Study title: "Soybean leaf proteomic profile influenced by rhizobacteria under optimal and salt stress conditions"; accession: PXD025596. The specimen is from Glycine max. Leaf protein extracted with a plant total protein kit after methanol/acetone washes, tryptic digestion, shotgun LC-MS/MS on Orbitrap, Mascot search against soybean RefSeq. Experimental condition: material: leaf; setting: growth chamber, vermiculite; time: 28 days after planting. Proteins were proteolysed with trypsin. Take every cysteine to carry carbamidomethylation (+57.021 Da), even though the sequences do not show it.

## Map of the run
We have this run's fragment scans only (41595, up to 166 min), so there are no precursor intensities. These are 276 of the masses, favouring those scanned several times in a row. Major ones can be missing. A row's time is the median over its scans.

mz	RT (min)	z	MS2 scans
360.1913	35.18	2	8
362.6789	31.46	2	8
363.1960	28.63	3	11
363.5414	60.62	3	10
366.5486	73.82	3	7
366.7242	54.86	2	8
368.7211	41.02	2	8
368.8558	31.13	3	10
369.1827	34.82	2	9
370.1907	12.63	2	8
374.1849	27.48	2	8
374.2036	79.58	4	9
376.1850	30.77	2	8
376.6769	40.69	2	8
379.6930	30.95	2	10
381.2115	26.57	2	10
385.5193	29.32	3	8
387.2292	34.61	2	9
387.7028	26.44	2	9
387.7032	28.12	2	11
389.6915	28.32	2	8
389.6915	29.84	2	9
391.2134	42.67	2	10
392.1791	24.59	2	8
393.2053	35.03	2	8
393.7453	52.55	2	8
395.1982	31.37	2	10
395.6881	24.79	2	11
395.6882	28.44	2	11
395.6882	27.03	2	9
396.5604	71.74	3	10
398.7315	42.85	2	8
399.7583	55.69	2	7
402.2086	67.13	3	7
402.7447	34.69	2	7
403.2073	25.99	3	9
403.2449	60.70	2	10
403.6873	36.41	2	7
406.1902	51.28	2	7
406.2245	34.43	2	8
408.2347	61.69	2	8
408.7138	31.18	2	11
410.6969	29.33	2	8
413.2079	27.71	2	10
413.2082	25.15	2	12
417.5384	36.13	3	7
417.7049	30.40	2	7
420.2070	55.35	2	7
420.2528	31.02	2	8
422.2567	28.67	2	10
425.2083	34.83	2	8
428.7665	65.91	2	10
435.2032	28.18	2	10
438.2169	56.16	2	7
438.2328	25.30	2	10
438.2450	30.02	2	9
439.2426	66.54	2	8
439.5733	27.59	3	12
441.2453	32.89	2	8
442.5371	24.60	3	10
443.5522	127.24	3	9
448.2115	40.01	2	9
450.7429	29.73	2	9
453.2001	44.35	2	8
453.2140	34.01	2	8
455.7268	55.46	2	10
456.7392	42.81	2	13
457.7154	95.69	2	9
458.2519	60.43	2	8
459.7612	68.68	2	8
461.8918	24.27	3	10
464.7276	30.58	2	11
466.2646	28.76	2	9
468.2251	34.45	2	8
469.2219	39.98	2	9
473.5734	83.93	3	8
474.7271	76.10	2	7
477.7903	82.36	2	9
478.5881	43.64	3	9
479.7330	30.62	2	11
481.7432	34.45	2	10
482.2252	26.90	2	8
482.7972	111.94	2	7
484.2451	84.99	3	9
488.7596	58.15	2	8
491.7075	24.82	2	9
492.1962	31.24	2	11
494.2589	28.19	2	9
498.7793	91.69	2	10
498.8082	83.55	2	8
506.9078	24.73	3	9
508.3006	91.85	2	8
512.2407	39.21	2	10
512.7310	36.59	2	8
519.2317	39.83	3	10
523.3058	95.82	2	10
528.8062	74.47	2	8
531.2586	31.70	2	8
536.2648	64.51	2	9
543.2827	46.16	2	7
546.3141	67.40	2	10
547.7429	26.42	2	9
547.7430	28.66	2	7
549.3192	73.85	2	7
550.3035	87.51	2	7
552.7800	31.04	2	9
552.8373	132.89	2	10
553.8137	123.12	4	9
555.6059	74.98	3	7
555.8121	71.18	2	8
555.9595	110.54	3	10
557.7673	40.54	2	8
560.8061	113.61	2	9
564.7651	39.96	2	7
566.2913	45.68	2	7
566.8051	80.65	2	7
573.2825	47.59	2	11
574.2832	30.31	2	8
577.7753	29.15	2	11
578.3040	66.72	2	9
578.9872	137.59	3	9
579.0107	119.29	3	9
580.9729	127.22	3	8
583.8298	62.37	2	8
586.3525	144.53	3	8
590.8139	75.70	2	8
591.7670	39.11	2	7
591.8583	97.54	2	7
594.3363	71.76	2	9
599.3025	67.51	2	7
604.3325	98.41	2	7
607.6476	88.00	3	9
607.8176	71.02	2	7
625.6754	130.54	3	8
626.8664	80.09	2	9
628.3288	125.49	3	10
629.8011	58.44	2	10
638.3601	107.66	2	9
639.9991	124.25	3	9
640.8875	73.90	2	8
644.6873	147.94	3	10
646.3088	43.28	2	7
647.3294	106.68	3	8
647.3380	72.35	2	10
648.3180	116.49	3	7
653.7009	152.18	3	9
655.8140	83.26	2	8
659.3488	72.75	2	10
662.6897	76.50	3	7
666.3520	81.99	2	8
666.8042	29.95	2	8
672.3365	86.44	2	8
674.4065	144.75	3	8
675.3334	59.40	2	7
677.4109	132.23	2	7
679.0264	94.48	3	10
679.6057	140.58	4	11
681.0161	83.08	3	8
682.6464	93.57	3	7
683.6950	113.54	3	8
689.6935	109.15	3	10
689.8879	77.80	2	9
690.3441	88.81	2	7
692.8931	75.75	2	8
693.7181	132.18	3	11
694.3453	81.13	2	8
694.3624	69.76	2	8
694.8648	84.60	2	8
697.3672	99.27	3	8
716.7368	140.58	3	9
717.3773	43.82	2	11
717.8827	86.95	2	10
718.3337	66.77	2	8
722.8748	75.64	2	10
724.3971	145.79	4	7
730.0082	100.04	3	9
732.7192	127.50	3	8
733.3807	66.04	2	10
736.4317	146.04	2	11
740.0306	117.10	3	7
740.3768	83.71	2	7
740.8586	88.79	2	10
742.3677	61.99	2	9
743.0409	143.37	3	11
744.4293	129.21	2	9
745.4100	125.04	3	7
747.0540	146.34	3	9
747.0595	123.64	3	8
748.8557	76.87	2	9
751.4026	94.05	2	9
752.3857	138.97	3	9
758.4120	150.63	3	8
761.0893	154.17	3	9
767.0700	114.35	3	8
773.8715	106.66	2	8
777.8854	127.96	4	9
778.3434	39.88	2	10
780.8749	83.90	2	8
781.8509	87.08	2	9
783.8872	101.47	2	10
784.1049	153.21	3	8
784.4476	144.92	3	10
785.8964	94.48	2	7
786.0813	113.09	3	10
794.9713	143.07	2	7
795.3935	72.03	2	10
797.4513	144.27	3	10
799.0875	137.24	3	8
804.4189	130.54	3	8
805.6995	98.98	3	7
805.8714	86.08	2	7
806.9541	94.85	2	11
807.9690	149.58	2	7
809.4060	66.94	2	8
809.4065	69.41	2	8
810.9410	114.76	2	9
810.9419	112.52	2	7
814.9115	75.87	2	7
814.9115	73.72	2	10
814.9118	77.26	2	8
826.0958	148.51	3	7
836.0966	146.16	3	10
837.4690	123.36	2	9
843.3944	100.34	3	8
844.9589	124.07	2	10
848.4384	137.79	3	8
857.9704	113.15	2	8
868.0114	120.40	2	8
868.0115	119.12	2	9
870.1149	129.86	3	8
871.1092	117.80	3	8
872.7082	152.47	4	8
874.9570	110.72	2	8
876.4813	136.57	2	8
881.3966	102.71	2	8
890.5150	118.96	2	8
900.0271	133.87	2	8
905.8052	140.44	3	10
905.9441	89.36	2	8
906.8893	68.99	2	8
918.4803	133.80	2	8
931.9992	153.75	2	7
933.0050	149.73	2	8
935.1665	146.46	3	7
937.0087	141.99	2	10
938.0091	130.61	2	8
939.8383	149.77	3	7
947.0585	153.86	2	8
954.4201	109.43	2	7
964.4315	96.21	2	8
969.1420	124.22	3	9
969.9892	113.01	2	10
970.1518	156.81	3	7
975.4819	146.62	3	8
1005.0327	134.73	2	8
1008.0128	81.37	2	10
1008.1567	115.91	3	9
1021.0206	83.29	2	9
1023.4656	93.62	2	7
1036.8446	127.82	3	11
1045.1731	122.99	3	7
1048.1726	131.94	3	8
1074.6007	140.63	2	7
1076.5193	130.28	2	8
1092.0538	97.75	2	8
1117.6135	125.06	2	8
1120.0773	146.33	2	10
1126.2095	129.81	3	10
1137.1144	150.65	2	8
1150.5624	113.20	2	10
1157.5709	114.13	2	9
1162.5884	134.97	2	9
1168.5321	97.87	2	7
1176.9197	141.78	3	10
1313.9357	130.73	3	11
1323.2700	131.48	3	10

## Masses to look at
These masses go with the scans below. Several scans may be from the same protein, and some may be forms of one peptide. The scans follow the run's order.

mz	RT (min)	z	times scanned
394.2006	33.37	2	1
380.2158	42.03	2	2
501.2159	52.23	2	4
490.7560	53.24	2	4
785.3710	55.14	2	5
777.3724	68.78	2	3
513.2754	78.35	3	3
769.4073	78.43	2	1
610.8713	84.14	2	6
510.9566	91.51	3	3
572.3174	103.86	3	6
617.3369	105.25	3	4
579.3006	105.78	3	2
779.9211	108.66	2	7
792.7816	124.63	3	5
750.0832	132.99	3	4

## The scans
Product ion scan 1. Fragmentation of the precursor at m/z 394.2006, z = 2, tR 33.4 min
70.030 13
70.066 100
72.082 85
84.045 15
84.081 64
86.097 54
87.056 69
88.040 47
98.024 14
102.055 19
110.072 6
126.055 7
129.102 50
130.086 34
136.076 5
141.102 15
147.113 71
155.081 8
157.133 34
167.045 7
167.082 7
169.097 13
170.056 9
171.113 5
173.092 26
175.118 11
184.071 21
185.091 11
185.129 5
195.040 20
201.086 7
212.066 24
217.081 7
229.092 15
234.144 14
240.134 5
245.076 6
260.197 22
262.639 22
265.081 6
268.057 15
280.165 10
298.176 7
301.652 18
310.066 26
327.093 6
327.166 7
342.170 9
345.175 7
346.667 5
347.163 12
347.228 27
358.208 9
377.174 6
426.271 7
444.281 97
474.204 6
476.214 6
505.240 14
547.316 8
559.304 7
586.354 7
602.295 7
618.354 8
Candidate: NNDPSLK [confident]
Protein: Lipoxygenase (VLXC, A0A0R0IYE6)
Matched peaks: [(70.066, "imm. P"), (84.081, "imm. K-NH3"), (86.097, "imm. L/I"), (87.056, "a1"), (88.040, "imm. D"), (129.102, "y1-H2O"), (130.086, "y1-NH3"), (147.113, "y1"), (167.082, "PS-H2O internal"), (185.091, "PS internal"), (212.066, "b2-NH3"), (229.092, "b2"), (260.197, "y2"), (280.165, "PSL-H2O internal"), (298.176, "PSL internal"), (327.093, "b3-NH3"), (347.228, "y3"), (426.271, "y4-H2O"), (444.281, "y4"), (559.304, "y5")]

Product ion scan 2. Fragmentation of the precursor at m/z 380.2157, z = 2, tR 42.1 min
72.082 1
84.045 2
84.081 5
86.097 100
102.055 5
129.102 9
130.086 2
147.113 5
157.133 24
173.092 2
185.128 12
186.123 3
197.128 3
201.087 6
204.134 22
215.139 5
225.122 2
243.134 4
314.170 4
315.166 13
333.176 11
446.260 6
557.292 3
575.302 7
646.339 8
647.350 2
Candidate: LAEIEGK [confident]
Protein: Lipoxygenase (VLXC, A0A0R0IYE6)
Matched peaks: [(84.045, "imm. E-H2O"), (84.081, "imm. K-NH3"), (86.097, "imm. L/I"), (102.055, "imm. E"), (129.102, "y1-H2O"), (130.086, "y1-NH3"), (147.113, "y1"), (157.133, "a2"), (173.092, "AE-CO internal"), (185.128, "b2"), (186.123, "y2-H2O"), (201.087, "AE internal"), (204.134, "y2"), (215.139, "EI-CO internal"), (225.122, "EI-H2O internal"), (243.134, "EI internal"), (314.170, "b3"), (315.166, "y3-H2O"), (333.176, "y3"), (446.260, "y4"), (557.292, "y5-H2O"), (575.302, "y5"), (646.339, "y6")]

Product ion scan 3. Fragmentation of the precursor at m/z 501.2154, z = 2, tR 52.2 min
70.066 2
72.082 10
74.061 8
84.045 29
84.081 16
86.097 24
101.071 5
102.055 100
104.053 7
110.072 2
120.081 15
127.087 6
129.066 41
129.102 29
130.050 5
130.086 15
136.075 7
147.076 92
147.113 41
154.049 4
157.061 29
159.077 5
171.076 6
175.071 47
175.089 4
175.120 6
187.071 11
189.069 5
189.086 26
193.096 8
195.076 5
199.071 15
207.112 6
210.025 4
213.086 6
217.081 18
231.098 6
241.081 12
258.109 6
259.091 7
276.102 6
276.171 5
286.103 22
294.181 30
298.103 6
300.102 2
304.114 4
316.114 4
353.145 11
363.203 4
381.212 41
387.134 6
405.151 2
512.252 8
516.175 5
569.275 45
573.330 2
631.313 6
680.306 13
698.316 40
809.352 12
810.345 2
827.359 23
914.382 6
Candidate: SSEEGMSFK [confident]
Protein: Lipoxygenase (VLXC, A0A0R0IYE6)
Matched peaks: [(84.045, "imm. E-H2O"), (84.081, "imm. K-NH3"), (102.055, "imm. E"), (104.053, "imm. M"), (120.081, "imm. F"), (129.102, "y1-H2O"), (130.086, "y1-NH3"), (147.076, "a2"), (147.113, "y1"), (157.061, "b2-H2O"), (159.077, "EG-CO internal"), (175.071, "b2"), (187.071, "EG internal"), (189.069, "GM internal"), (189.086, "SE-CO internal"), (199.071, "SE-H2O internal"), (217.081, "SE internal"), (231.098, "EE-CO internal"), (241.081, "EE-H2O internal"), (259.091, "EE internal"), (276.102, "GMS internal"), (276.171, "y2-H2O"), (286.103, "b3-H2O"), (294.181, "y2"), (298.103, "EEG-H2O internal"), (304.114, "b3"), (316.114, "EEG internal"), (363.203, "y3-H2O"), (381.212, "y3"), (512.252, "y4"), (569.275, "y5"), (680.306, "y6-H2O"), (698.316, "y6"), (809.352, "y7-H2O"), (827.359, "y7"), (914.382, "y8")]

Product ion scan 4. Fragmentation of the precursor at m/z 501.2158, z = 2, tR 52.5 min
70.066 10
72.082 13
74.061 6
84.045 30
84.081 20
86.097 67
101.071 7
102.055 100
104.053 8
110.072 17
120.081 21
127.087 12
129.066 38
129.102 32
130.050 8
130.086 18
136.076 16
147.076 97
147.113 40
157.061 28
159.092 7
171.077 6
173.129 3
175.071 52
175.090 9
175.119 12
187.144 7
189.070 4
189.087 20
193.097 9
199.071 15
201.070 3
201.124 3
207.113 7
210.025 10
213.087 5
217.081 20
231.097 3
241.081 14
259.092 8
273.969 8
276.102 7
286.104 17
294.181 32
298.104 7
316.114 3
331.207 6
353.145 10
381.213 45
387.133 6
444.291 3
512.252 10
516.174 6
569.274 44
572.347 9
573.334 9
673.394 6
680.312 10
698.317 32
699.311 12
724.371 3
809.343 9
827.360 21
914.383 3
Same precursor as scan 3 and at about the same time. Recurring here: scan 3's y1, y2, y3, y4, y5, y6, y7 and y8.
Candidate: SSEEGMSFK [confident]
Protein: Lipoxygenase (VLXC, A0A0R0IYE6)
Matched peaks: [(84.045, "imm. E-H2O"), (84.081, "imm. K-NH3"), (102.055, "imm. E"), (104.053, "imm. M"), (120.081, "imm. F"), (129.102, "y1-H2O"), (130.086, "y1-NH3"), (147.076, "a2"), (147.113, "y1"), (157.061, "b2-H2O"), (175.071, "b2"), (189.070, "GM internal"), (189.087, "SE-CO internal"), (199.071, "SE-H2O internal"), (217.081, "SE internal"), (231.097, "EE-CO internal"), (241.081, "EE-H2O internal"), (259.092, "EE internal"), (276.102, "GMS internal"), (286.104, "b3-H2O"), (294.181, "y2"), (298.104, "EEG-H2O internal"), (316.114, "EEG internal"), (381.213, "y3"), (512.252, "y4"), (569.274, "y5"), (680.312, "y6-H2O"), (698.317, "y6"), (809.343, "y7-H2O"), (827.360, "y7"), (914.383, "y8")]

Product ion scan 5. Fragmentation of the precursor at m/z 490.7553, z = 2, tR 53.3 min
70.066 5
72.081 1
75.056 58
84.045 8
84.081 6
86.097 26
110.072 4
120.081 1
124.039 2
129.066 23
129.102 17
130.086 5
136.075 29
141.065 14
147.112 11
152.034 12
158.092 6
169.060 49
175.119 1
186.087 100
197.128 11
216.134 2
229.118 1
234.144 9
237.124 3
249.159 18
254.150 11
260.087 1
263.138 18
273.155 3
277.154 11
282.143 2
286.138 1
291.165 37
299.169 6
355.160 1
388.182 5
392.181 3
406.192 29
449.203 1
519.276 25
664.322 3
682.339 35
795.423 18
Candidate: GQIYLDGSK [confident]
Protein: Cytochrome f (petA, P49161)
Matched peaks: [(84.045, "imm. Q-NH3"), (84.081, "imm. K-NH3"), (86.097, "imm. L/I"), (129.102, "y1-H2O"), (130.086, "y1-NH3"), (136.075, "imm. Y"), (147.112, "y1"), (158.092, "a2"), (169.060, "b2-NH3"), (186.087, "b2"), (216.134, "y2-H2O"), (229.118, "LD internal"), (234.144, "y2"), (249.159, "IY-CO internal"), (260.087, "DGS internal"), (273.155, "y3-H2O"), (277.154, "IY internal"), (282.143, "b3-NH3"), (286.138, "LDG internal"), (291.165, "y3"), (299.169, "b3"), (388.182, "y4-H2O"), (392.181, "YLD internal"), (406.192, "y4"), (449.203, "YLDG internal"), (519.276, "y5"), (664.322, "y6-H2O"), (682.339, "y6"), (795.423, "y7")]

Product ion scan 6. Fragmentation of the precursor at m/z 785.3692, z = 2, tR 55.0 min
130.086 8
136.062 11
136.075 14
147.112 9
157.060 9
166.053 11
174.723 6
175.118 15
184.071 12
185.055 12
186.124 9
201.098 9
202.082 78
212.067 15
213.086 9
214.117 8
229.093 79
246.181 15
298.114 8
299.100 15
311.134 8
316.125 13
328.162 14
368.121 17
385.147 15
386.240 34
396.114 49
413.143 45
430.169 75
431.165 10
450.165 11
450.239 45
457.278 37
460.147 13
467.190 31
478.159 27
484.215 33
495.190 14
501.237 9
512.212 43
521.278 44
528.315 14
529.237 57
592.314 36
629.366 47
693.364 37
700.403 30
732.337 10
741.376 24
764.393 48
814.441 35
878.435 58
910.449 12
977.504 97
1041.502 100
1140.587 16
Candidate: SNNNVYNATAAGM[Oxidation]VK [confident]
Protein: Cytochrome f (petA, P49161)
Matched peaks: [(130.086, "y1-NH3"), (136.075, "imm. Y"), (147.112, "y1"), (184.071, "b2-H2O"), (185.055, "b2-NH3"), (186.124, "NV-CO internal"), (201.098, "NN-CO internal"), (202.082, "b2"), (214.117, "NV internal"), (229.093, "NN internal"), (246.181, "y2"), (298.114, "b3-H2O"), (299.100, "b3-NH3"), (316.125, "b3"), (328.162, "NNV internal"), (386.240, "y4-CH4SO"), (413.143, "b4-NH3"), (430.169, "b4"), (450.239, "y4"), (457.278, "y5-CH4SO"), (512.212, "b5-NH3"), (521.278, "y5"), (528.315, "y6-CH4SO"), (529.237, "b5"), (592.314, "y6"), (629.366, "y7-CH4SO"), (693.364, "y7"), (700.403, "y8-CH4SO"), (764.393, "y8"), (814.441, "y9-CH4SO"), (878.435, "y9"), (977.504, "y10-CH4SO"), (1041.502, "y10"), (1140.587, "y11")]

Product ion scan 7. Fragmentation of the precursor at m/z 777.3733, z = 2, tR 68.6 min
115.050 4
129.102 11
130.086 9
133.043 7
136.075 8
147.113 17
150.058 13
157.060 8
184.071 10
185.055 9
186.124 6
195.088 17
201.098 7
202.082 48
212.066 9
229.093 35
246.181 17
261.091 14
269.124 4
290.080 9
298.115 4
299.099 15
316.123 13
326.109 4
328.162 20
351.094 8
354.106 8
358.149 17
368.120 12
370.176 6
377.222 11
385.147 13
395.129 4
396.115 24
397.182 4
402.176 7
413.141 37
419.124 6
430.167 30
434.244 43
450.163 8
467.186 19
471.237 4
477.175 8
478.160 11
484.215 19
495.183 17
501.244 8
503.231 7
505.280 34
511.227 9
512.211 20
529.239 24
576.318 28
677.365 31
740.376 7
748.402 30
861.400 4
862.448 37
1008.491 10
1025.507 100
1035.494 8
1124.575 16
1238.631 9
Relative to scan 6, the neutral mass is about 15.99 Da lighter. The peaks in common include scan 6's b2, b3, b4, b5, y1 and y2. Shifted by that mass: scan 6's y4 to 434.244, y5 to 505.280, y6 to 576.318, y7 to 677.365, y8 to 748.402.
Candidate: SNNNVYNATAAGMVK [confident]
Protein: Cytochrome f (petA, P49161)
Matched peaks: [(129.102, "y1-H2O"), (130.086, "y1-NH3"), (136.075, "imm. Y"), (147.113, "y1"), (184.071, "b2-H2O"), (185.055, "b2-NH3"), (201.098, "NN-CO internal"), (202.082, "b2"), (229.093, "NN internal"), (246.181, "y2"), (298.115, "b3-H2O"), (299.099, "b3-NH3"), (316.123, "b3"), (328.162, "NNV internal"), (377.222, "y3"), (402.176, "a4"), (413.141, "b4-NH3"), (430.167, "b4"), (434.244, "y4"), (501.244, "a5"), (505.280, "y5"), (511.227, "b5-H2O"), (512.211, "b5-NH3"), (529.239, "b5"), (576.318, "y6"), (677.365, "y7"), (748.402, "y8"), (862.448, "y9"), (1008.491, "y10-NH3"), (1025.507, "y10"), (1124.575, "y11"), (1238.631, "y12")]

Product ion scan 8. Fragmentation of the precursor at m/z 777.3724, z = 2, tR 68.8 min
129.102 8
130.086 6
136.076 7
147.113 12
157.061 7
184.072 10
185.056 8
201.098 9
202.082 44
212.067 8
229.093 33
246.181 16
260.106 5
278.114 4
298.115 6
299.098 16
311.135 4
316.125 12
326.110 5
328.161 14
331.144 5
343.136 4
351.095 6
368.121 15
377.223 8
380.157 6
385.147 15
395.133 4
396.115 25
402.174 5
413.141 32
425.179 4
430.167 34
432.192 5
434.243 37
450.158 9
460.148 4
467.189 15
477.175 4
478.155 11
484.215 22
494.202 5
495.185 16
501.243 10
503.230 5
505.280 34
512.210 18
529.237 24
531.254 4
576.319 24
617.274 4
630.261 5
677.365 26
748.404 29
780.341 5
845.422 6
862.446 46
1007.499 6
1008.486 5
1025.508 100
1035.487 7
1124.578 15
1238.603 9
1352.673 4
Same precursor as scan 7 and at about the same time. The peaks in common include scan 7's y4, y5, y6, y7, y8, y9, y10 and y11.
Candidate: SNNNVYNATAAGMVK [confident]
Protein: Cytochrome f (petA, P49161)
Matched peaks: [(129.102, "y1-H2O"), (130.086, "y1-NH3"), (136.076, "imm. Y"), (147.113, "y1"), (184.072, "b2-H2O"), (185.056, "b2-NH3"), (201.098, "NN-CO internal"), (202.082, "b2"), (229.093, "NN internal"), (246.181, "y2"), (260.106, "AGM internal"), (278.114, "YN internal"), (298.115, "b3-H2O"), (299.098, "b3-NH3"), (316.125, "b3"), (328.161, "NNV internal"), (331.144, "AAGM internal"), (343.136, "NNN internal"), (377.223, "y3"), (402.174, "a4"), (413.141, "b4-NH3"), (430.167, "b4"), (434.243, "y4"), (501.243, "a5"), (505.280, "y5"), (512.210, "b5-NH3"), (529.237, "b5"), (576.319, "y6"), (677.365, "y7"), (748.404, "y8"), (845.422, "y9-NH3"), (862.446, "y9"), (1007.499, "y10-H2O"), (1008.486, "y10-NH3"), (1025.508, "y10"), (1124.578, "y11"), (1352.673, "y13")]

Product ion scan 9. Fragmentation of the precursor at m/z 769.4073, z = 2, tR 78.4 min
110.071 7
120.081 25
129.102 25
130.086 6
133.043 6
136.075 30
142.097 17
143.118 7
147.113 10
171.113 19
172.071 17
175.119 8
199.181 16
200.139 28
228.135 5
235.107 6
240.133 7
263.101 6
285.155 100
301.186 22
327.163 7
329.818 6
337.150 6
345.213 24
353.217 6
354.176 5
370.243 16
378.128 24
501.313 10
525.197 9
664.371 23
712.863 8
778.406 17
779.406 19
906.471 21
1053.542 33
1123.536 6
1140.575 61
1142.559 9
Candidate: IGNLSFQNYRPTK [confident]
Protein: Cytochrome f (petA, P49161)
Matched peaks: [(120.081, "imm. F"), (129.102, "y1-H2O"), (130.086, "y1-NH3"), (136.075, "imm. Y"), (143.118, "a2"), (147.113, "y1"), (171.113, "b2"), (172.071, "GN internal"), (200.139, "NL-CO internal"), (228.135, "NL internal"), (235.107, "SF internal"), (285.155, "b3"), (345.213, "y3"), (501.313, "y4"), (664.371, "y5"), (712.863, "y12^2"), (778.406, "y6"), (906.471, "y7"), (1053.542, "y8"), (1123.536, "y9-NH3"), (1140.575, "y9")]

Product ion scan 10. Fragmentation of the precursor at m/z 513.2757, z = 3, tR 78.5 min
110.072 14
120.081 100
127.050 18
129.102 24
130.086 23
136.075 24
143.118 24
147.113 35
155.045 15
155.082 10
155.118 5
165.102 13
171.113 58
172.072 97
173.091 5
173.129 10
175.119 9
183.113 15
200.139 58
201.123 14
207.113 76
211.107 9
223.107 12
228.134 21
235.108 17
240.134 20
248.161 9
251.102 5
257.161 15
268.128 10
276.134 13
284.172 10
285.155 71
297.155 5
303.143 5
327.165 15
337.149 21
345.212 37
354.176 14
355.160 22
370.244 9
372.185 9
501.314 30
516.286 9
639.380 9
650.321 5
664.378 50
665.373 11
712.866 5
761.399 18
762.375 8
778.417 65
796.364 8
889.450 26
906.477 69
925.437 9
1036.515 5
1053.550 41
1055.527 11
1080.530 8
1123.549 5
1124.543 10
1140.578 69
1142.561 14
The same neutral mass as scan 9, at another charge and at about the same time. The peaks in common include that scan's y3, y4, y5, y6, y7, y8, y9 and y12^2.
Candidate: IGNLSFQNYRPTK [confident]
Protein: Cytochrome f (petA, P49161)
Matched peaks: [(120.081, "imm. F"), (129.102, "y1-H2O"), (130.086, "y1-NH3"), (136.075, "imm. Y"), (143.118, "a2"), (147.113, "y1"), (171.113, "b2"), (172.072, "GN internal"), (173.129, "LS-CO internal"), (183.113, "LS-H2O internal"), (200.139, "NL-CO internal"), (201.123, "LS internal"), (207.113, "SF-CO internal"), (228.134, "NL internal"), (235.108, "SF internal"), (248.161, "y2"), (257.161, "a3"), (268.128, "b3-NH3"), (276.134, "FQ internal"), (285.155, "b3"), (345.212, "y3"), (372.185, "GNLS internal"), (501.314, "y4"), (664.378, "y5"), (712.866, "y12^2"), (761.399, "y6-NH3"), (778.417, "y6"), (889.450, "y7-NH3"), (906.477, "y7"), (1036.515, "y8-NH3"), (1053.550, "y8"), (1123.549, "y9-NH3"), (1140.578, "y9")]

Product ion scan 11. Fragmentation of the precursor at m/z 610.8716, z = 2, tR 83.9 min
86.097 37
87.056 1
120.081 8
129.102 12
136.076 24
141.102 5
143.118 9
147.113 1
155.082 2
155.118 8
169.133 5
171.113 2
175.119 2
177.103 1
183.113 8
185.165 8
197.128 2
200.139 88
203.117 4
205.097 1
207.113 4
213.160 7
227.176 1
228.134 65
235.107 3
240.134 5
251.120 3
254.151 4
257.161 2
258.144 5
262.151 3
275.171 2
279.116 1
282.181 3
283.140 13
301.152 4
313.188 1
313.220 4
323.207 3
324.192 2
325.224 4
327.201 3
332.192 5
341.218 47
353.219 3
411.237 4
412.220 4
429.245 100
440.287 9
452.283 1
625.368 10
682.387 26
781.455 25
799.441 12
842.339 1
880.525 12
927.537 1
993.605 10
Candidate: NILVVGPVPGQK [confident]
Protein: Cytochrome f (petA, P49161)
Matched peaks: [(86.097, "imm. L/I"), (87.056, "a1"), (129.102, "y1-H2O"), (147.113, "y1"), (155.082, "GP internal"), (169.133, "PV-CO internal"), (185.165, "LV-CO internal"), (197.128, "PV internal"), (200.139, "a2"), (213.160, "LV internal"), (227.176, "IL internal"), (228.134, "b2"), (254.151, "VGP internal"), (257.161, "y2-H2O"), (258.144, "y2-NH3"), (275.171, "y2"), (283.140, "PGQ internal"), (313.188, "y6^2"), (313.220, "a3"), (323.207, "b3-H2O"), (324.192, "b3-NH3"), (332.192, "y3"), (341.218, "b3"), (353.219, "VVGP internal"), (411.237, "y4-H2O"), (412.220, "y4-NH3"), (429.245, "y4"), (440.287, "b4"), (625.368, "y6"), (682.387, "y7"), (781.455, "y8"), (880.525, "y9"), (993.605, "y10")]

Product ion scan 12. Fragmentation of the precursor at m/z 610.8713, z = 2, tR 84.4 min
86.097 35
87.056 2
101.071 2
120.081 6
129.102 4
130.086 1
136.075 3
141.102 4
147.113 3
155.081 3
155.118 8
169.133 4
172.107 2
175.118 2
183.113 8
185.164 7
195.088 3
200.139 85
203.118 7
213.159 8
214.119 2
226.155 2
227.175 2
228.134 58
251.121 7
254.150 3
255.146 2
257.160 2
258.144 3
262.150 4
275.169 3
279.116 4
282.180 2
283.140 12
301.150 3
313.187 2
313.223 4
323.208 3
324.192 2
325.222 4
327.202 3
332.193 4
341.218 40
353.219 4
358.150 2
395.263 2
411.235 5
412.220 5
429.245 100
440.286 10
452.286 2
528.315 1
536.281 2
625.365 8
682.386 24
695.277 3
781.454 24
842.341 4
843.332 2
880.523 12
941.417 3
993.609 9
Same precursor as scan 11 and at about the same time. Shared peaks include that scan's y3, y4, y6, y6^2, y7, y8, y9 and y10.
Candidate: NILVVGPVPGQK [confident]
Protein: Cytochrome f (petA, P49161)
Matched peaks: [(86.097, "imm. L/I"), (87.056, "a1"), (101.071, "imm. Q"), (129.102, "y1-H2O"), (130.086, "y1-NH3"), (147.113, "y1"), (155.081, "GP internal"), (185.164, "LV-CO internal"), (200.139, "a2"), (213.159, "LV internal"), (227.175, "IL internal"), (228.134, "b2"), (254.150, "VGP internal"), (257.160, "y2-H2O"), (258.144, "y2-NH3"), (275.169, "y2"), (283.140, "PGQ internal"), (313.187, "y6^2"), (313.223, "a3"), (323.208, "b3-H2O"), (324.192, "b3-NH3"), (332.193, "y3"), (341.218, "b3"), (353.219, "VVGP internal"), (411.235, "y4-H2O"), (412.220, "y4-NH3"), (429.245, "y4"), (440.286, "b4"), (528.315, "y5"), (625.365, "y6"), (682.386, "y7"), (781.454, "y8"), (880.523, "y9"), (993.609, "y10")]

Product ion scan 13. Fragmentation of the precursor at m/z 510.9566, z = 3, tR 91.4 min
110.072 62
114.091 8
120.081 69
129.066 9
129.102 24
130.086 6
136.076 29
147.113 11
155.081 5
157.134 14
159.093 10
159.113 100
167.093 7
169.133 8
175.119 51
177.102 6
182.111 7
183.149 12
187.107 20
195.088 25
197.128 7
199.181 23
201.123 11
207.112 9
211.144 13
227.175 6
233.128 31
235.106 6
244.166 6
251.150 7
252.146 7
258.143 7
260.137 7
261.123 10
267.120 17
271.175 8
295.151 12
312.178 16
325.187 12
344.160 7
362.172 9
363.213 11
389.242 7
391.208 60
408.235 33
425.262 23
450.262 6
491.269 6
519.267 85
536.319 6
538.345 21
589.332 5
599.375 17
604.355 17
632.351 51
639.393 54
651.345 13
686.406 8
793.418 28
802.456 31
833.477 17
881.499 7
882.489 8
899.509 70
Candidate: HGPVQLPYTLLHR [confident]
Protein: Lipoxygenase (VLXC, A0A0R0IYE6)
Matched peaks: [(110.072, "imm. H"), (136.076, "imm. Y"), (155.081, "GP internal"), (167.093, "a2"), (169.133, "PV-CO internal"), (175.119, "y1"), (183.149, "LP-CO internal"), (195.088, "b2"), (197.128, "PV internal"), (199.181, "LL-CO internal"), (211.144, "LP internal"), (227.175, "LL internal"), (233.128, "PY-CO internal"), (251.150, "LH internal"), (260.137, "b5^2"), (261.123, "PY internal"), (295.151, "y2-NH3"), (312.178, "y2"), (325.187, "PVQ internal"), (344.160, "PYT-H2O internal"), (362.172, "PYT internal"), (363.213, "a4"), (391.208, "b4"), (408.235, "y3-NH3"), (425.262, "y3"), (450.262, "y7^2"), (491.269, "a5"), (519.267, "b5"), (538.345, "y4"), (604.355, "a6"), (632.351, "b6"), (639.393, "y5"), (802.456, "y6"), (881.499, "y7-H2O"), (882.489, "y7-NH3"), (899.509, "y7")]

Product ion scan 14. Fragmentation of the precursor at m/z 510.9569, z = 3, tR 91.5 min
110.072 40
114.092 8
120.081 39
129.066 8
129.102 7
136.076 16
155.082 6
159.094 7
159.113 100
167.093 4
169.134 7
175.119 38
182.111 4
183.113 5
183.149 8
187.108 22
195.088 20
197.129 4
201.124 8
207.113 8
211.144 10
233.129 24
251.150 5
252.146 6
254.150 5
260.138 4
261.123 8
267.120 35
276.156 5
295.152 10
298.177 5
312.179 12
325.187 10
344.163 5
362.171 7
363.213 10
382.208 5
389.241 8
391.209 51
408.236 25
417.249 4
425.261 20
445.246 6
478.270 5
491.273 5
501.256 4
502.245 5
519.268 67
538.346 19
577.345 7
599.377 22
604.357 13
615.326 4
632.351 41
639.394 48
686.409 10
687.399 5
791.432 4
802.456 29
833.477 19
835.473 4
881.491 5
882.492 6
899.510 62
Same precursor as scan 13 and at about the same time. Recurring here: scan 13's b6, y1, y2, y3, y4, y5, y6 and y7.
Candidate: HGPVQLPYTLLHR [confident]
Protein: Lipoxygenase (VLXC, A0A0R0IYE6)
Matched peaks: [(110.072, "imm. H"), (136.076, "imm. Y"), (155.082, "GP internal"), (167.093, "a2"), (169.134, "PV-CO internal"), (175.119, "y1"), (183.149, "LP-CO internal"), (195.088, "b2"), (197.129, "PV internal"), (211.144, "LP internal"), (233.129, "PY-CO internal"), (251.150, "LH internal"), (254.150, "GPV internal"), (260.138, "b5^2"), (261.123, "PY internal"), (295.152, "y2-NH3"), (312.179, "y2"), (325.187, "PVQ internal"), (344.163, "PYT-H2O internal"), (362.171, "PYT internal"), (363.213, "a4"), (382.208, "GPVQ internal"), (391.209, "b4"), (408.236, "y3-NH3"), (425.261, "y3"), (491.273, "a5"), (501.256, "b5-H2O"), (502.245, "b5-NH3"), (519.268, "b5"), (538.346, "y4"), (604.357, "a6"), (615.326, "b6-NH3"), (632.351, "b6"), (639.394, "y5"), (802.456, "y6"), (882.492, "y7-NH3"), (899.510, "y7")]

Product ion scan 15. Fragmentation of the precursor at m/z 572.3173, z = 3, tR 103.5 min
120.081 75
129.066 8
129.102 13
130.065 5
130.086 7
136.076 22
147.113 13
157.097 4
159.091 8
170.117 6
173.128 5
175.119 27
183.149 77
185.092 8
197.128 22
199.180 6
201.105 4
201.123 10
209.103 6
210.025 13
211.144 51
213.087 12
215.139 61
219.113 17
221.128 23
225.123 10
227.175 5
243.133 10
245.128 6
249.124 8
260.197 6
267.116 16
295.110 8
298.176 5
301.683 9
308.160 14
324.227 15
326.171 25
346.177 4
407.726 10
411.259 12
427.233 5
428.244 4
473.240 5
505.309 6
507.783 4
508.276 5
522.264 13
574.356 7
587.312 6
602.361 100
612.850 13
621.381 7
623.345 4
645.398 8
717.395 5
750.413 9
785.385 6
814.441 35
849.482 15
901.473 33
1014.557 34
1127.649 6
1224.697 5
Candidate: EITFPILSPDPTTKR [confident]
Protein: Cytochrome f (petA, P49161)
Matched peaks: [(120.081, "imm. F"), (157.097, "SP-CO internal"), (173.128, "LS-CO internal"), (175.119, "y1"), (183.149, "PI-CO internal"), (185.092, "SP internal"), (199.180, "IL-CO internal"), (201.123, "LS internal"), (211.144, "PI internal"), (213.087, "PD internal"), (215.139, "a2"), (221.128, "TF-CO internal"), (225.123, "b2-H2O"), (227.175, "IL internal"), (243.133, "b2"), (245.128, "FP internal"), (249.124, "TF internal"), (298.176, "LSP internal"), (301.683, "y5^2"), (324.227, "PIL internal"), (326.171, "b3-H2O"), (346.177, "TFP internal"), (407.726, "y7^2"), (411.259, "PILS internal"), (473.240, "b4-H2O"), (505.309, "y4"), (507.783, "y9^2"), (602.361, "y5"), (612.850, "y11^2"), (717.395, "y6"), (814.441, "y7"), (901.473, "y8"), (1014.557, "y9"), (1127.649, "y10"), (1224.697, "y11")]

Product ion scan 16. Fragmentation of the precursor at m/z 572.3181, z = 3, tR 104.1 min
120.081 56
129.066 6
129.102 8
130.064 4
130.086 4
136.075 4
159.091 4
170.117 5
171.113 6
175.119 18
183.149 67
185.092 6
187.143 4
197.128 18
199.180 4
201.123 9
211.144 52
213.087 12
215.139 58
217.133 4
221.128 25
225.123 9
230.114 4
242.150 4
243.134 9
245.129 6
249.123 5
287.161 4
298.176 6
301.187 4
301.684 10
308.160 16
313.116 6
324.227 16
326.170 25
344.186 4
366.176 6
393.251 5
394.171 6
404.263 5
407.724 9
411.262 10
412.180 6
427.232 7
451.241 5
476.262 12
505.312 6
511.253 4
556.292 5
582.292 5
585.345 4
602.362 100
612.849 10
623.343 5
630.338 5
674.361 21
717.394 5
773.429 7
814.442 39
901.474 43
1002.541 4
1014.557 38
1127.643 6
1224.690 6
The same precursor as scan 15. Recurring here: scan 15's y6, y7, y7^2, y8, y9, y10, y11 and y11^2.
Candidate: EITFPILSPDPTTKR [confident]
Protein: Cytochrome f (petA, P49161)
Matched peaks: [(120.081, "imm. F"), (175.119, "y1"), (183.149, "PI-CO internal"), (185.092, "SP internal"), (201.123, "LS internal"), (211.144, "PI internal"), (213.087, "PD internal"), (215.139, "a2"), (217.133, "FP-CO internal"), (221.128, "TF-CO internal"), (225.123, "b2-H2O"), (243.134, "b2"), (245.129, "FP internal"), (249.123, "TF internal"), (298.176, "LSP internal"), (301.684, "y5^2"), (324.227, "PIL internal"), (326.170, "b3-H2O"), (344.186, "b3"), (404.263, "y3"), (407.724, "y7^2"), (411.262, "PILS internal"), (451.241, "y8^2"), (505.312, "y4"), (602.362, "y5"), (612.849, "y11^2"), (623.343, "PILSPD internal"), (717.394, "y6"), (814.442, "y7"), (901.474, "y8"), (1014.557, "y9"), (1127.643, "y10"), (1224.690, "y11")]

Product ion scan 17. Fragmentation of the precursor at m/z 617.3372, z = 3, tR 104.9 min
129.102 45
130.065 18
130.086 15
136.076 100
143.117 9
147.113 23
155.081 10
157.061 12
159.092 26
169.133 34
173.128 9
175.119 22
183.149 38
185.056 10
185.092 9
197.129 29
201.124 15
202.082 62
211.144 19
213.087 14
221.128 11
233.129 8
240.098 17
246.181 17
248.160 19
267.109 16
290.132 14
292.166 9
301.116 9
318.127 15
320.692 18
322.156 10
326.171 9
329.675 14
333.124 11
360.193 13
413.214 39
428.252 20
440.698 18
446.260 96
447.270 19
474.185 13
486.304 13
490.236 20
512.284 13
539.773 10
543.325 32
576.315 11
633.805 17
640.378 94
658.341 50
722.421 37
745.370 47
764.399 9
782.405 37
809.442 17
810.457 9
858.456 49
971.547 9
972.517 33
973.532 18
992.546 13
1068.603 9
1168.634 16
Candidate: YKEITFPILSPDPTTK [confident]
Protein: Cytochrome f (petA, P49161)
Matched peaks: [(129.102, "y1-H2O"), (130.086, "y1-NH3"), (136.076, "imm. Y"), (147.113, "y1"), (248.160, "y2"), (292.166, "b2"), (329.675, "y6^2"), (428.252, "y4-H2O"), (446.260, "y4"), (658.341, "y6"), (745.370, "y7"), (764.399, "b6-H2O"), (782.405, "b6"), (858.456, "y8"), (971.547, "y9"), (992.546, "b8"), (1068.603, "y10")]

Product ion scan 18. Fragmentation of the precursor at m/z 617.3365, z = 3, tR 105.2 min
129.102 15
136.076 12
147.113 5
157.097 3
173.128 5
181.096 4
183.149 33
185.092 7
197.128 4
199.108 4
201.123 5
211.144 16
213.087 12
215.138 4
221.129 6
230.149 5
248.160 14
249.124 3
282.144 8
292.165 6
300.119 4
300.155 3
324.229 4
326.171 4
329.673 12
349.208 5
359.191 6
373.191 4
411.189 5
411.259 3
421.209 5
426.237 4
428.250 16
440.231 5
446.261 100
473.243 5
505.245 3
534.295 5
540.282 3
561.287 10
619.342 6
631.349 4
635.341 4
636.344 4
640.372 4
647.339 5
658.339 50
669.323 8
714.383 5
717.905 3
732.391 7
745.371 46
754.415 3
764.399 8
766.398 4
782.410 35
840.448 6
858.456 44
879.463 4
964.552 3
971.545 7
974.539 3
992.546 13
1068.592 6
Same precursor as scan 17 and at about the same time. The peaks in common include that scan's y2, y4, y6, y6^2, y7, y8, y9 and y10.
Candidate: YKEITFPILSPDPTTK [confident]
Protein: Cytochrome f (petA, P49161)
Matched peaks: [(129.102, "y1-H2O"), (136.076, "imm. Y"), (147.113, "y1"), (157.097, "SP-CO internal"), (173.128, "LS-CO internal"), (181.096, "PT-H2O internal"), (183.149, "PI-CO internal"), (185.092, "SP internal"), (197.128, "IT-H2O internal"), (199.108, "PT internal"), (201.123, "LS internal"), (211.144, "PI internal"), (213.087, "PD internal"), (215.138, "IT internal"), (221.129, "TF-CO internal"), (230.149, "y2-H2O"), (248.160, "y2"), (249.124, "TF internal"), (282.144, "PTT-H2O internal"), (292.165, "b2"), (300.119, "SPD internal"), (300.155, "PTT internal"), (324.229, "PIL internal"), (329.673, "y6^2"), (349.208, "y3"), (373.191, "y7^2"), (411.189, "PDPT internal"), (411.259, "PILS internal"), (421.209, "b3"), (428.250, "y4-H2O"), (440.231, "b7^2"), (446.261, "y4"), (534.295, "b4"), (561.287, "y5"), (635.341, "b5"), (658.339, "y6"), (745.371, "y7"), (754.415, "a6"), (764.399, "b6-H2O"), (782.410, "b6"), (840.448, "y8-H2O"), (858.456, "y8"), (879.463, "b7"), (964.552, "a8"), (971.545, "y9"), (974.539, "b8-H2O"), (992.546, "b8"), (1068.592, "y10")]

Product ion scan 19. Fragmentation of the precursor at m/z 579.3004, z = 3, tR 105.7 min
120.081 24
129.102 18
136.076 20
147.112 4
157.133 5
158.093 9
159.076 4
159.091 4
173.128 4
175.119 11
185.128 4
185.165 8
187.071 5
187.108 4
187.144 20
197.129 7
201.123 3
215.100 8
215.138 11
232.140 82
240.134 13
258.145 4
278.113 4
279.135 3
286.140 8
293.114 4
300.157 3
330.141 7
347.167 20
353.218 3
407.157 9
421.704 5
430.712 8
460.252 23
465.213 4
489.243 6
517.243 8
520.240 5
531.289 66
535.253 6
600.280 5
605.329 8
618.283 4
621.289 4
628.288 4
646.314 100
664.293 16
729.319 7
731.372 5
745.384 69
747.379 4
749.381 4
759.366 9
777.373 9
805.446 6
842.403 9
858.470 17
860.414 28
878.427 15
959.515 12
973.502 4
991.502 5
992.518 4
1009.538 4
Candidate: EKGGYEITIVDALDGR [confident]
Protein: Cytochrome f (petA, P49161)
Matched peaks: [(136.076, "imm. Y"), (157.133, "AL-CO internal"), (158.093, "y1-NH3"), (159.076, "DA-CO internal"), (175.119, "y1"), (185.128, "AL internal"), (187.071, "DA internal"), (187.144, "IT-CO internal"), (197.129, "IT-H2O internal"), (215.138, "IT internal"), (232.140, "y2"), (240.134, "b2-H2O"), (258.145, "b2"), (278.113, "GGY internal"), (286.140, "VDA internal"), (293.114, "YE internal"), (300.157, "DAL internal"), (330.141, "y3-NH3"), (347.167, "y3"), (407.157, "GGYE internal"), (430.712, "b8-H2O^2"), (460.252, "y4"), (517.243, "b5-H2O"), (531.289, "y5"), (535.253, "b5"), (646.314, "y6"), (664.293, "b6"), (745.384, "y7"), (749.381, "a7"), (759.366, "b7-H2O"), (777.373, "b7"), (858.470, "y8"), (860.414, "b8-H2O"), (878.427, "b8"), (959.515, "y9"), (973.502, "b9-H2O"), (991.502, "b9")]

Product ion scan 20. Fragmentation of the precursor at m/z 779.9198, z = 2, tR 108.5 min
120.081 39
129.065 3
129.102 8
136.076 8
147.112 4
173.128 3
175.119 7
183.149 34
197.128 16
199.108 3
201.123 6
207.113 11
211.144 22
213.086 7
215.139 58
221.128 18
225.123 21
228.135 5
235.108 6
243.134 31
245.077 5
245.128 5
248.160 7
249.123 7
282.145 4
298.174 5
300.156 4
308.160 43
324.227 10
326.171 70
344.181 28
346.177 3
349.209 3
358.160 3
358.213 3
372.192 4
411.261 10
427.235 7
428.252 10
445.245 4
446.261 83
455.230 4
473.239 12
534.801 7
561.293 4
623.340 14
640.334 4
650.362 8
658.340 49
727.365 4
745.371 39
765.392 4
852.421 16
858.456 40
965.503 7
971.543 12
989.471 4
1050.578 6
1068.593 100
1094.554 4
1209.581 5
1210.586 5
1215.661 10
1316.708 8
Against scan 15, this peptide measures about 156.11 Da lighter. The peaks in common include that scan's b2. Moved by the same mass: that scan's y4 to 349.209 (y3 here), y5 to 446.261 (y4 here), y6 to 561.293 (y5 here), y7 to 658.340 (y6 here), y8 to 745.371 (y7 here).
Candidate: EITFPILSPDPTTK [confident]
Protein: Cytochrome f (petA, P49161)
Matched peaks: [(120.081, "imm. F"), (129.102, "y1-H2O"), (147.112, "y1"), (173.128, "LS-CO internal"), (183.149, "PI-CO internal"), (199.108, "PT internal"), (201.123, "LS internal"), (211.144, "PI internal"), (213.086, "PD internal"), (215.139, "a2"), (221.128, "TF-CO internal"), (225.123, "b2-H2O"), (243.134, "b2"), (245.128, "FP internal"), (248.160, "y2"), (249.123, "TF internal"), (282.145, "PTT-H2O internal"), (298.174, "LSP internal"), (300.156, "PTT internal"), (324.227, "PIL internal"), (326.171, "b3-H2O"), (344.181, "b3"), (346.177, "TFP internal"), (349.209, "y3"), (358.213, "FPI internal"), (411.261, "PILS internal"), (428.252, "y4-H2O"), (446.261, "y4"), (473.239, "b4-H2O"), (534.801, "y10^2"), (561.293, "y5"), (623.340, "PILSPD internal"), (640.334, "y6-H2O"), (658.340, "y6"), (727.365, "y7-H2O"), (745.371, "y7"), (858.456, "y8"), (971.543, "y9"), (1050.578, "y10-H2O"), (1068.593, "y10"), (1215.661, "y11"), (1316.708, "y12")]

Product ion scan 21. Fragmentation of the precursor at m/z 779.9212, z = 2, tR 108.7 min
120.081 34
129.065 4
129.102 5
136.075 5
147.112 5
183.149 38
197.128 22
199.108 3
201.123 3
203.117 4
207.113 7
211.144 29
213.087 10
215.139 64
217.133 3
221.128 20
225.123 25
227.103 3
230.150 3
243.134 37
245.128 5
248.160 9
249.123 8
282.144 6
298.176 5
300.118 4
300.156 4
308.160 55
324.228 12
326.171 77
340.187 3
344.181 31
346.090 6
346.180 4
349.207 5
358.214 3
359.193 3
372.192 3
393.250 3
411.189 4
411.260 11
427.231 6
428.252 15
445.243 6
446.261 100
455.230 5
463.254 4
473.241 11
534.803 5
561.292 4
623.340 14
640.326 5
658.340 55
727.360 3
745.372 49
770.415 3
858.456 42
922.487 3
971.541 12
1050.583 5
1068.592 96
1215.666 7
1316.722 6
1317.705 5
Same precursor as scan 20 and at about the same time. Recurring here: scan 20's y5, y6, y7, y8, y9, y10, y10^2 and y11.
Candidate: EITFPILSPDPTTK [confident]
Protein: Cytochrome f (petA, P49161)
Matched peaks: [(120.081, "imm. F"), (129.102, "y1-H2O"), (147.112, "y1"), (183.149, "PI-CO internal"), (199.108, "PT internal"), (201.123, "LS internal"), (211.144, "PI internal"), (213.087, "PD internal"), (215.139, "a2"), (217.133, "FP-CO internal"), (221.128, "TF-CO internal"), (225.123, "b2-H2O"), (230.150, "y2-H2O"), (243.134, "b2"), (245.128, "FP internal"), (248.160, "y2"), (249.123, "TF internal"), (282.144, "PTT-H2O internal"), (298.176, "LSP internal"), (300.118, "SPD internal"), (300.156, "PTT internal"), (324.228, "PIL internal"), (326.171, "b3-H2O"), (344.181, "b3"), (349.207, "y3"), (358.214, "FPI internal"), (411.189, "PDPT internal"), (411.260, "PILS internal"), (428.252, "y4-H2O"), (446.261, "y4"), (473.241, "b4-H2O"), (534.803, "y10^2"), (561.292, "y5"), (623.340, "PILSPD internal"), (640.326, "y6-H2O"), (658.340, "y6"), (727.360, "y7-H2O"), (745.372, "y7"), (858.456, "y8"), (971.541, "y9"), (1050.583, "y10-H2O"), (1068.592, "y10"), (1215.666, "y11")]

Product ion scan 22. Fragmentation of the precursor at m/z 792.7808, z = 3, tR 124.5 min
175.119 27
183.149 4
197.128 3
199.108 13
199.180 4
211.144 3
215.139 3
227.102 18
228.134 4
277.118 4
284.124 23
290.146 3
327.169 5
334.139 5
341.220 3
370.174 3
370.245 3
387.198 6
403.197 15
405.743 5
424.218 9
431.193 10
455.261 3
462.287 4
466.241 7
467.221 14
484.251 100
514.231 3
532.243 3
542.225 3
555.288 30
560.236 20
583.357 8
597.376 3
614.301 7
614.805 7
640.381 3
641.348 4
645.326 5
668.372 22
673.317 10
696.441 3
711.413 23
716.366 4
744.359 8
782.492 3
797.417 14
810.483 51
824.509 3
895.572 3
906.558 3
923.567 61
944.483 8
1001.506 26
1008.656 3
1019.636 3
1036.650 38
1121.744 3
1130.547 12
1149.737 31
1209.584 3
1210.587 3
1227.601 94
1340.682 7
Candidate: KGALNVGAVLILPEGFELAPPDR [confident]
Protein: Cytochrome f (petA, P49161)
Matched peaks: [(175.119, "y1"), (183.149, "LP-CO internal"), (199.108, "PE-CO internal"), (211.144, "LP internal"), (227.102, "PE internal"), (228.134, "LN internal"), (277.118, "FE internal"), (284.124, "PEG internal"), (290.146, "y2"), (334.139, "EGF internal"), (341.220, "GAVL internal"), (370.174, "y3-NH3"), (370.245, "b4"), (387.198, "y3"), (405.743, "b9^2"), (431.193, "PEGF internal"), (462.287, "b10^2"), (466.241, "y4-H2O"), (467.221, "y4-NH3"), (484.251, "y4"), (555.288, "y5"), (560.236, "PEGFE internal"), (583.357, "b6"), (614.301, "y11^2"), (614.805, "y11^2 13C"), (640.381, "b7"), (668.372, "y6"), (673.317, "PEGFEL internal"), (711.413, "b8"), (782.492, "a9"), (797.417, "y7"), (810.483, "b9"), (895.572, "a10"), (923.567, "b10"), (944.483, "y8"), (1001.506, "y9"), (1008.656, "a11"), (1036.650, "b11"), (1121.744, "a12"), (1130.547, "y10"), (1149.737, "b12"), (1209.584, "y11-H2O"), (1210.587, "y11-H2O 13C"), (1227.601, "y11"), (1340.682, "y12")]

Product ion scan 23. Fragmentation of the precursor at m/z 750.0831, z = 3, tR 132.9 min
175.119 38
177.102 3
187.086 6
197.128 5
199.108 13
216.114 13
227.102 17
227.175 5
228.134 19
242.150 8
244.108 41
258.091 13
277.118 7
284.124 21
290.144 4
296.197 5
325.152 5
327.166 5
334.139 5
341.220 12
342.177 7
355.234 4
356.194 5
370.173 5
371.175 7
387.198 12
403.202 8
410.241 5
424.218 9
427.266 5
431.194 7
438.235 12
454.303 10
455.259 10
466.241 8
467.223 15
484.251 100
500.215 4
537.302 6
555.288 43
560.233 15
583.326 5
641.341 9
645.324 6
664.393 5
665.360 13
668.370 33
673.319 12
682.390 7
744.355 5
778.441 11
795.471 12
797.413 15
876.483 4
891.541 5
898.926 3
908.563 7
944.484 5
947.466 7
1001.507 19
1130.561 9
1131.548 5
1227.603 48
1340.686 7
Relative to scan 22, the neutral mass is about 128.09 Da lighter. Recurring here: that scan's y5, y6, y7, y8, y9, y10, y11 and y12. Shifted by that mass: that scan's b4 to 242.150 (b3 here), b6 to 455.259 (b5 here), b8 to 583.326 (b7 here), b9 to 682.390 (b8 here), b10 to 795.471 (b9 here).
Candidate: GALNVGAVLILPEGFELAPPDR [confident]
Protein: Cytochrome f (petA, P49161)
Matched peaks: [(175.119, "y1"), (199.108, "PE-CO internal"), (227.102, "PE internal"), (227.175, "LI internal"), (228.134, "LN internal"), (242.150, "b3"), (277.118, "FE internal"), (284.124, "PEG internal"), (290.144, "y2"), (334.139, "EGF internal"), (341.220, "GAVL internal"), (342.177, "NVGA internal"), (356.194, "b4"), (370.173, "y3-NH3"), (387.198, "y3"), (427.266, "a5"), (431.194, "PEGF internal"), (438.235, "b5-NH3"), (455.259, "b5"), (466.241, "y4-H2O"), (467.223, "y4-NH3"), (484.251, "y4"), (555.288, "y5"), (560.233, "PEGFE internal"), (583.326, "b7"), (665.360, "b8-NH3"), (668.370, "y6"), (673.319, "PEGFEL internal"), (682.390, "b8"), (778.441, "b9-NH3"), (795.471, "b9"), (797.413, "y7"), (891.541, "b10-NH3"), (908.563, "b10"), (944.484, "y8"), (1001.507, "y9"), (1130.561, "y10"), (1227.603, "y11"), (1340.686, "y12")]

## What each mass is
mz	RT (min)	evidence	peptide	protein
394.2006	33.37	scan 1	NNDPSLK	VLXC
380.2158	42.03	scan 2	LAEIEGK	VLXC
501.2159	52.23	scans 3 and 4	SSEEGMSFK	VLXC
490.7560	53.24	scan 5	GQIYLDGSK	petA
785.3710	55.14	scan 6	SNNNVYNATAAGM[Oxidation]VK	petA
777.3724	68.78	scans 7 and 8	SNNNVYNATAAGMVK	petA
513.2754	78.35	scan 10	IGNLSFQNYRPTK	petA
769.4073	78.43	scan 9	IGNLSFQNYRPTK	petA
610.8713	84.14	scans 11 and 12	NILVVGPVPGQK	petA
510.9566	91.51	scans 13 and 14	HGPVQLPYTLLHR	VLXC
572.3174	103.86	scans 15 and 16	EITFPILSPDPTTKR	petA
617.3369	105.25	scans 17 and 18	YKEITFPILSPDPTTK	petA
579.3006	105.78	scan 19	EKGGYEITIVDALDGR	petA
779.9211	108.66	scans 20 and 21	EITFPILSPDPTTK	petA
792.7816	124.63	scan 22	KGALNVGAVLILPEGFELAPPDR	petA
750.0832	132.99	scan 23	GALNVGAVLILPEGFELAPPDR	petA

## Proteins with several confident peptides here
- Scans 1, 2, 3, 4, 13 and 14: 4 peptides of Lipoxygenase (VLXC, A0A0R0IYE6). These scans cover residues 810-816, 821-827 and 830-851 of its 859 residues.
- Scans 5, 6, 7, 8, 9, 10, 11, 12, 15, 16, 17, 18, 19, 20, 21, 22 and 23: 10 peptides of Cytochrome f (petA, P49161). These scans cover residues 101-123, 132-144, 146-174, 192-215 and 221-236 of its 320 residues.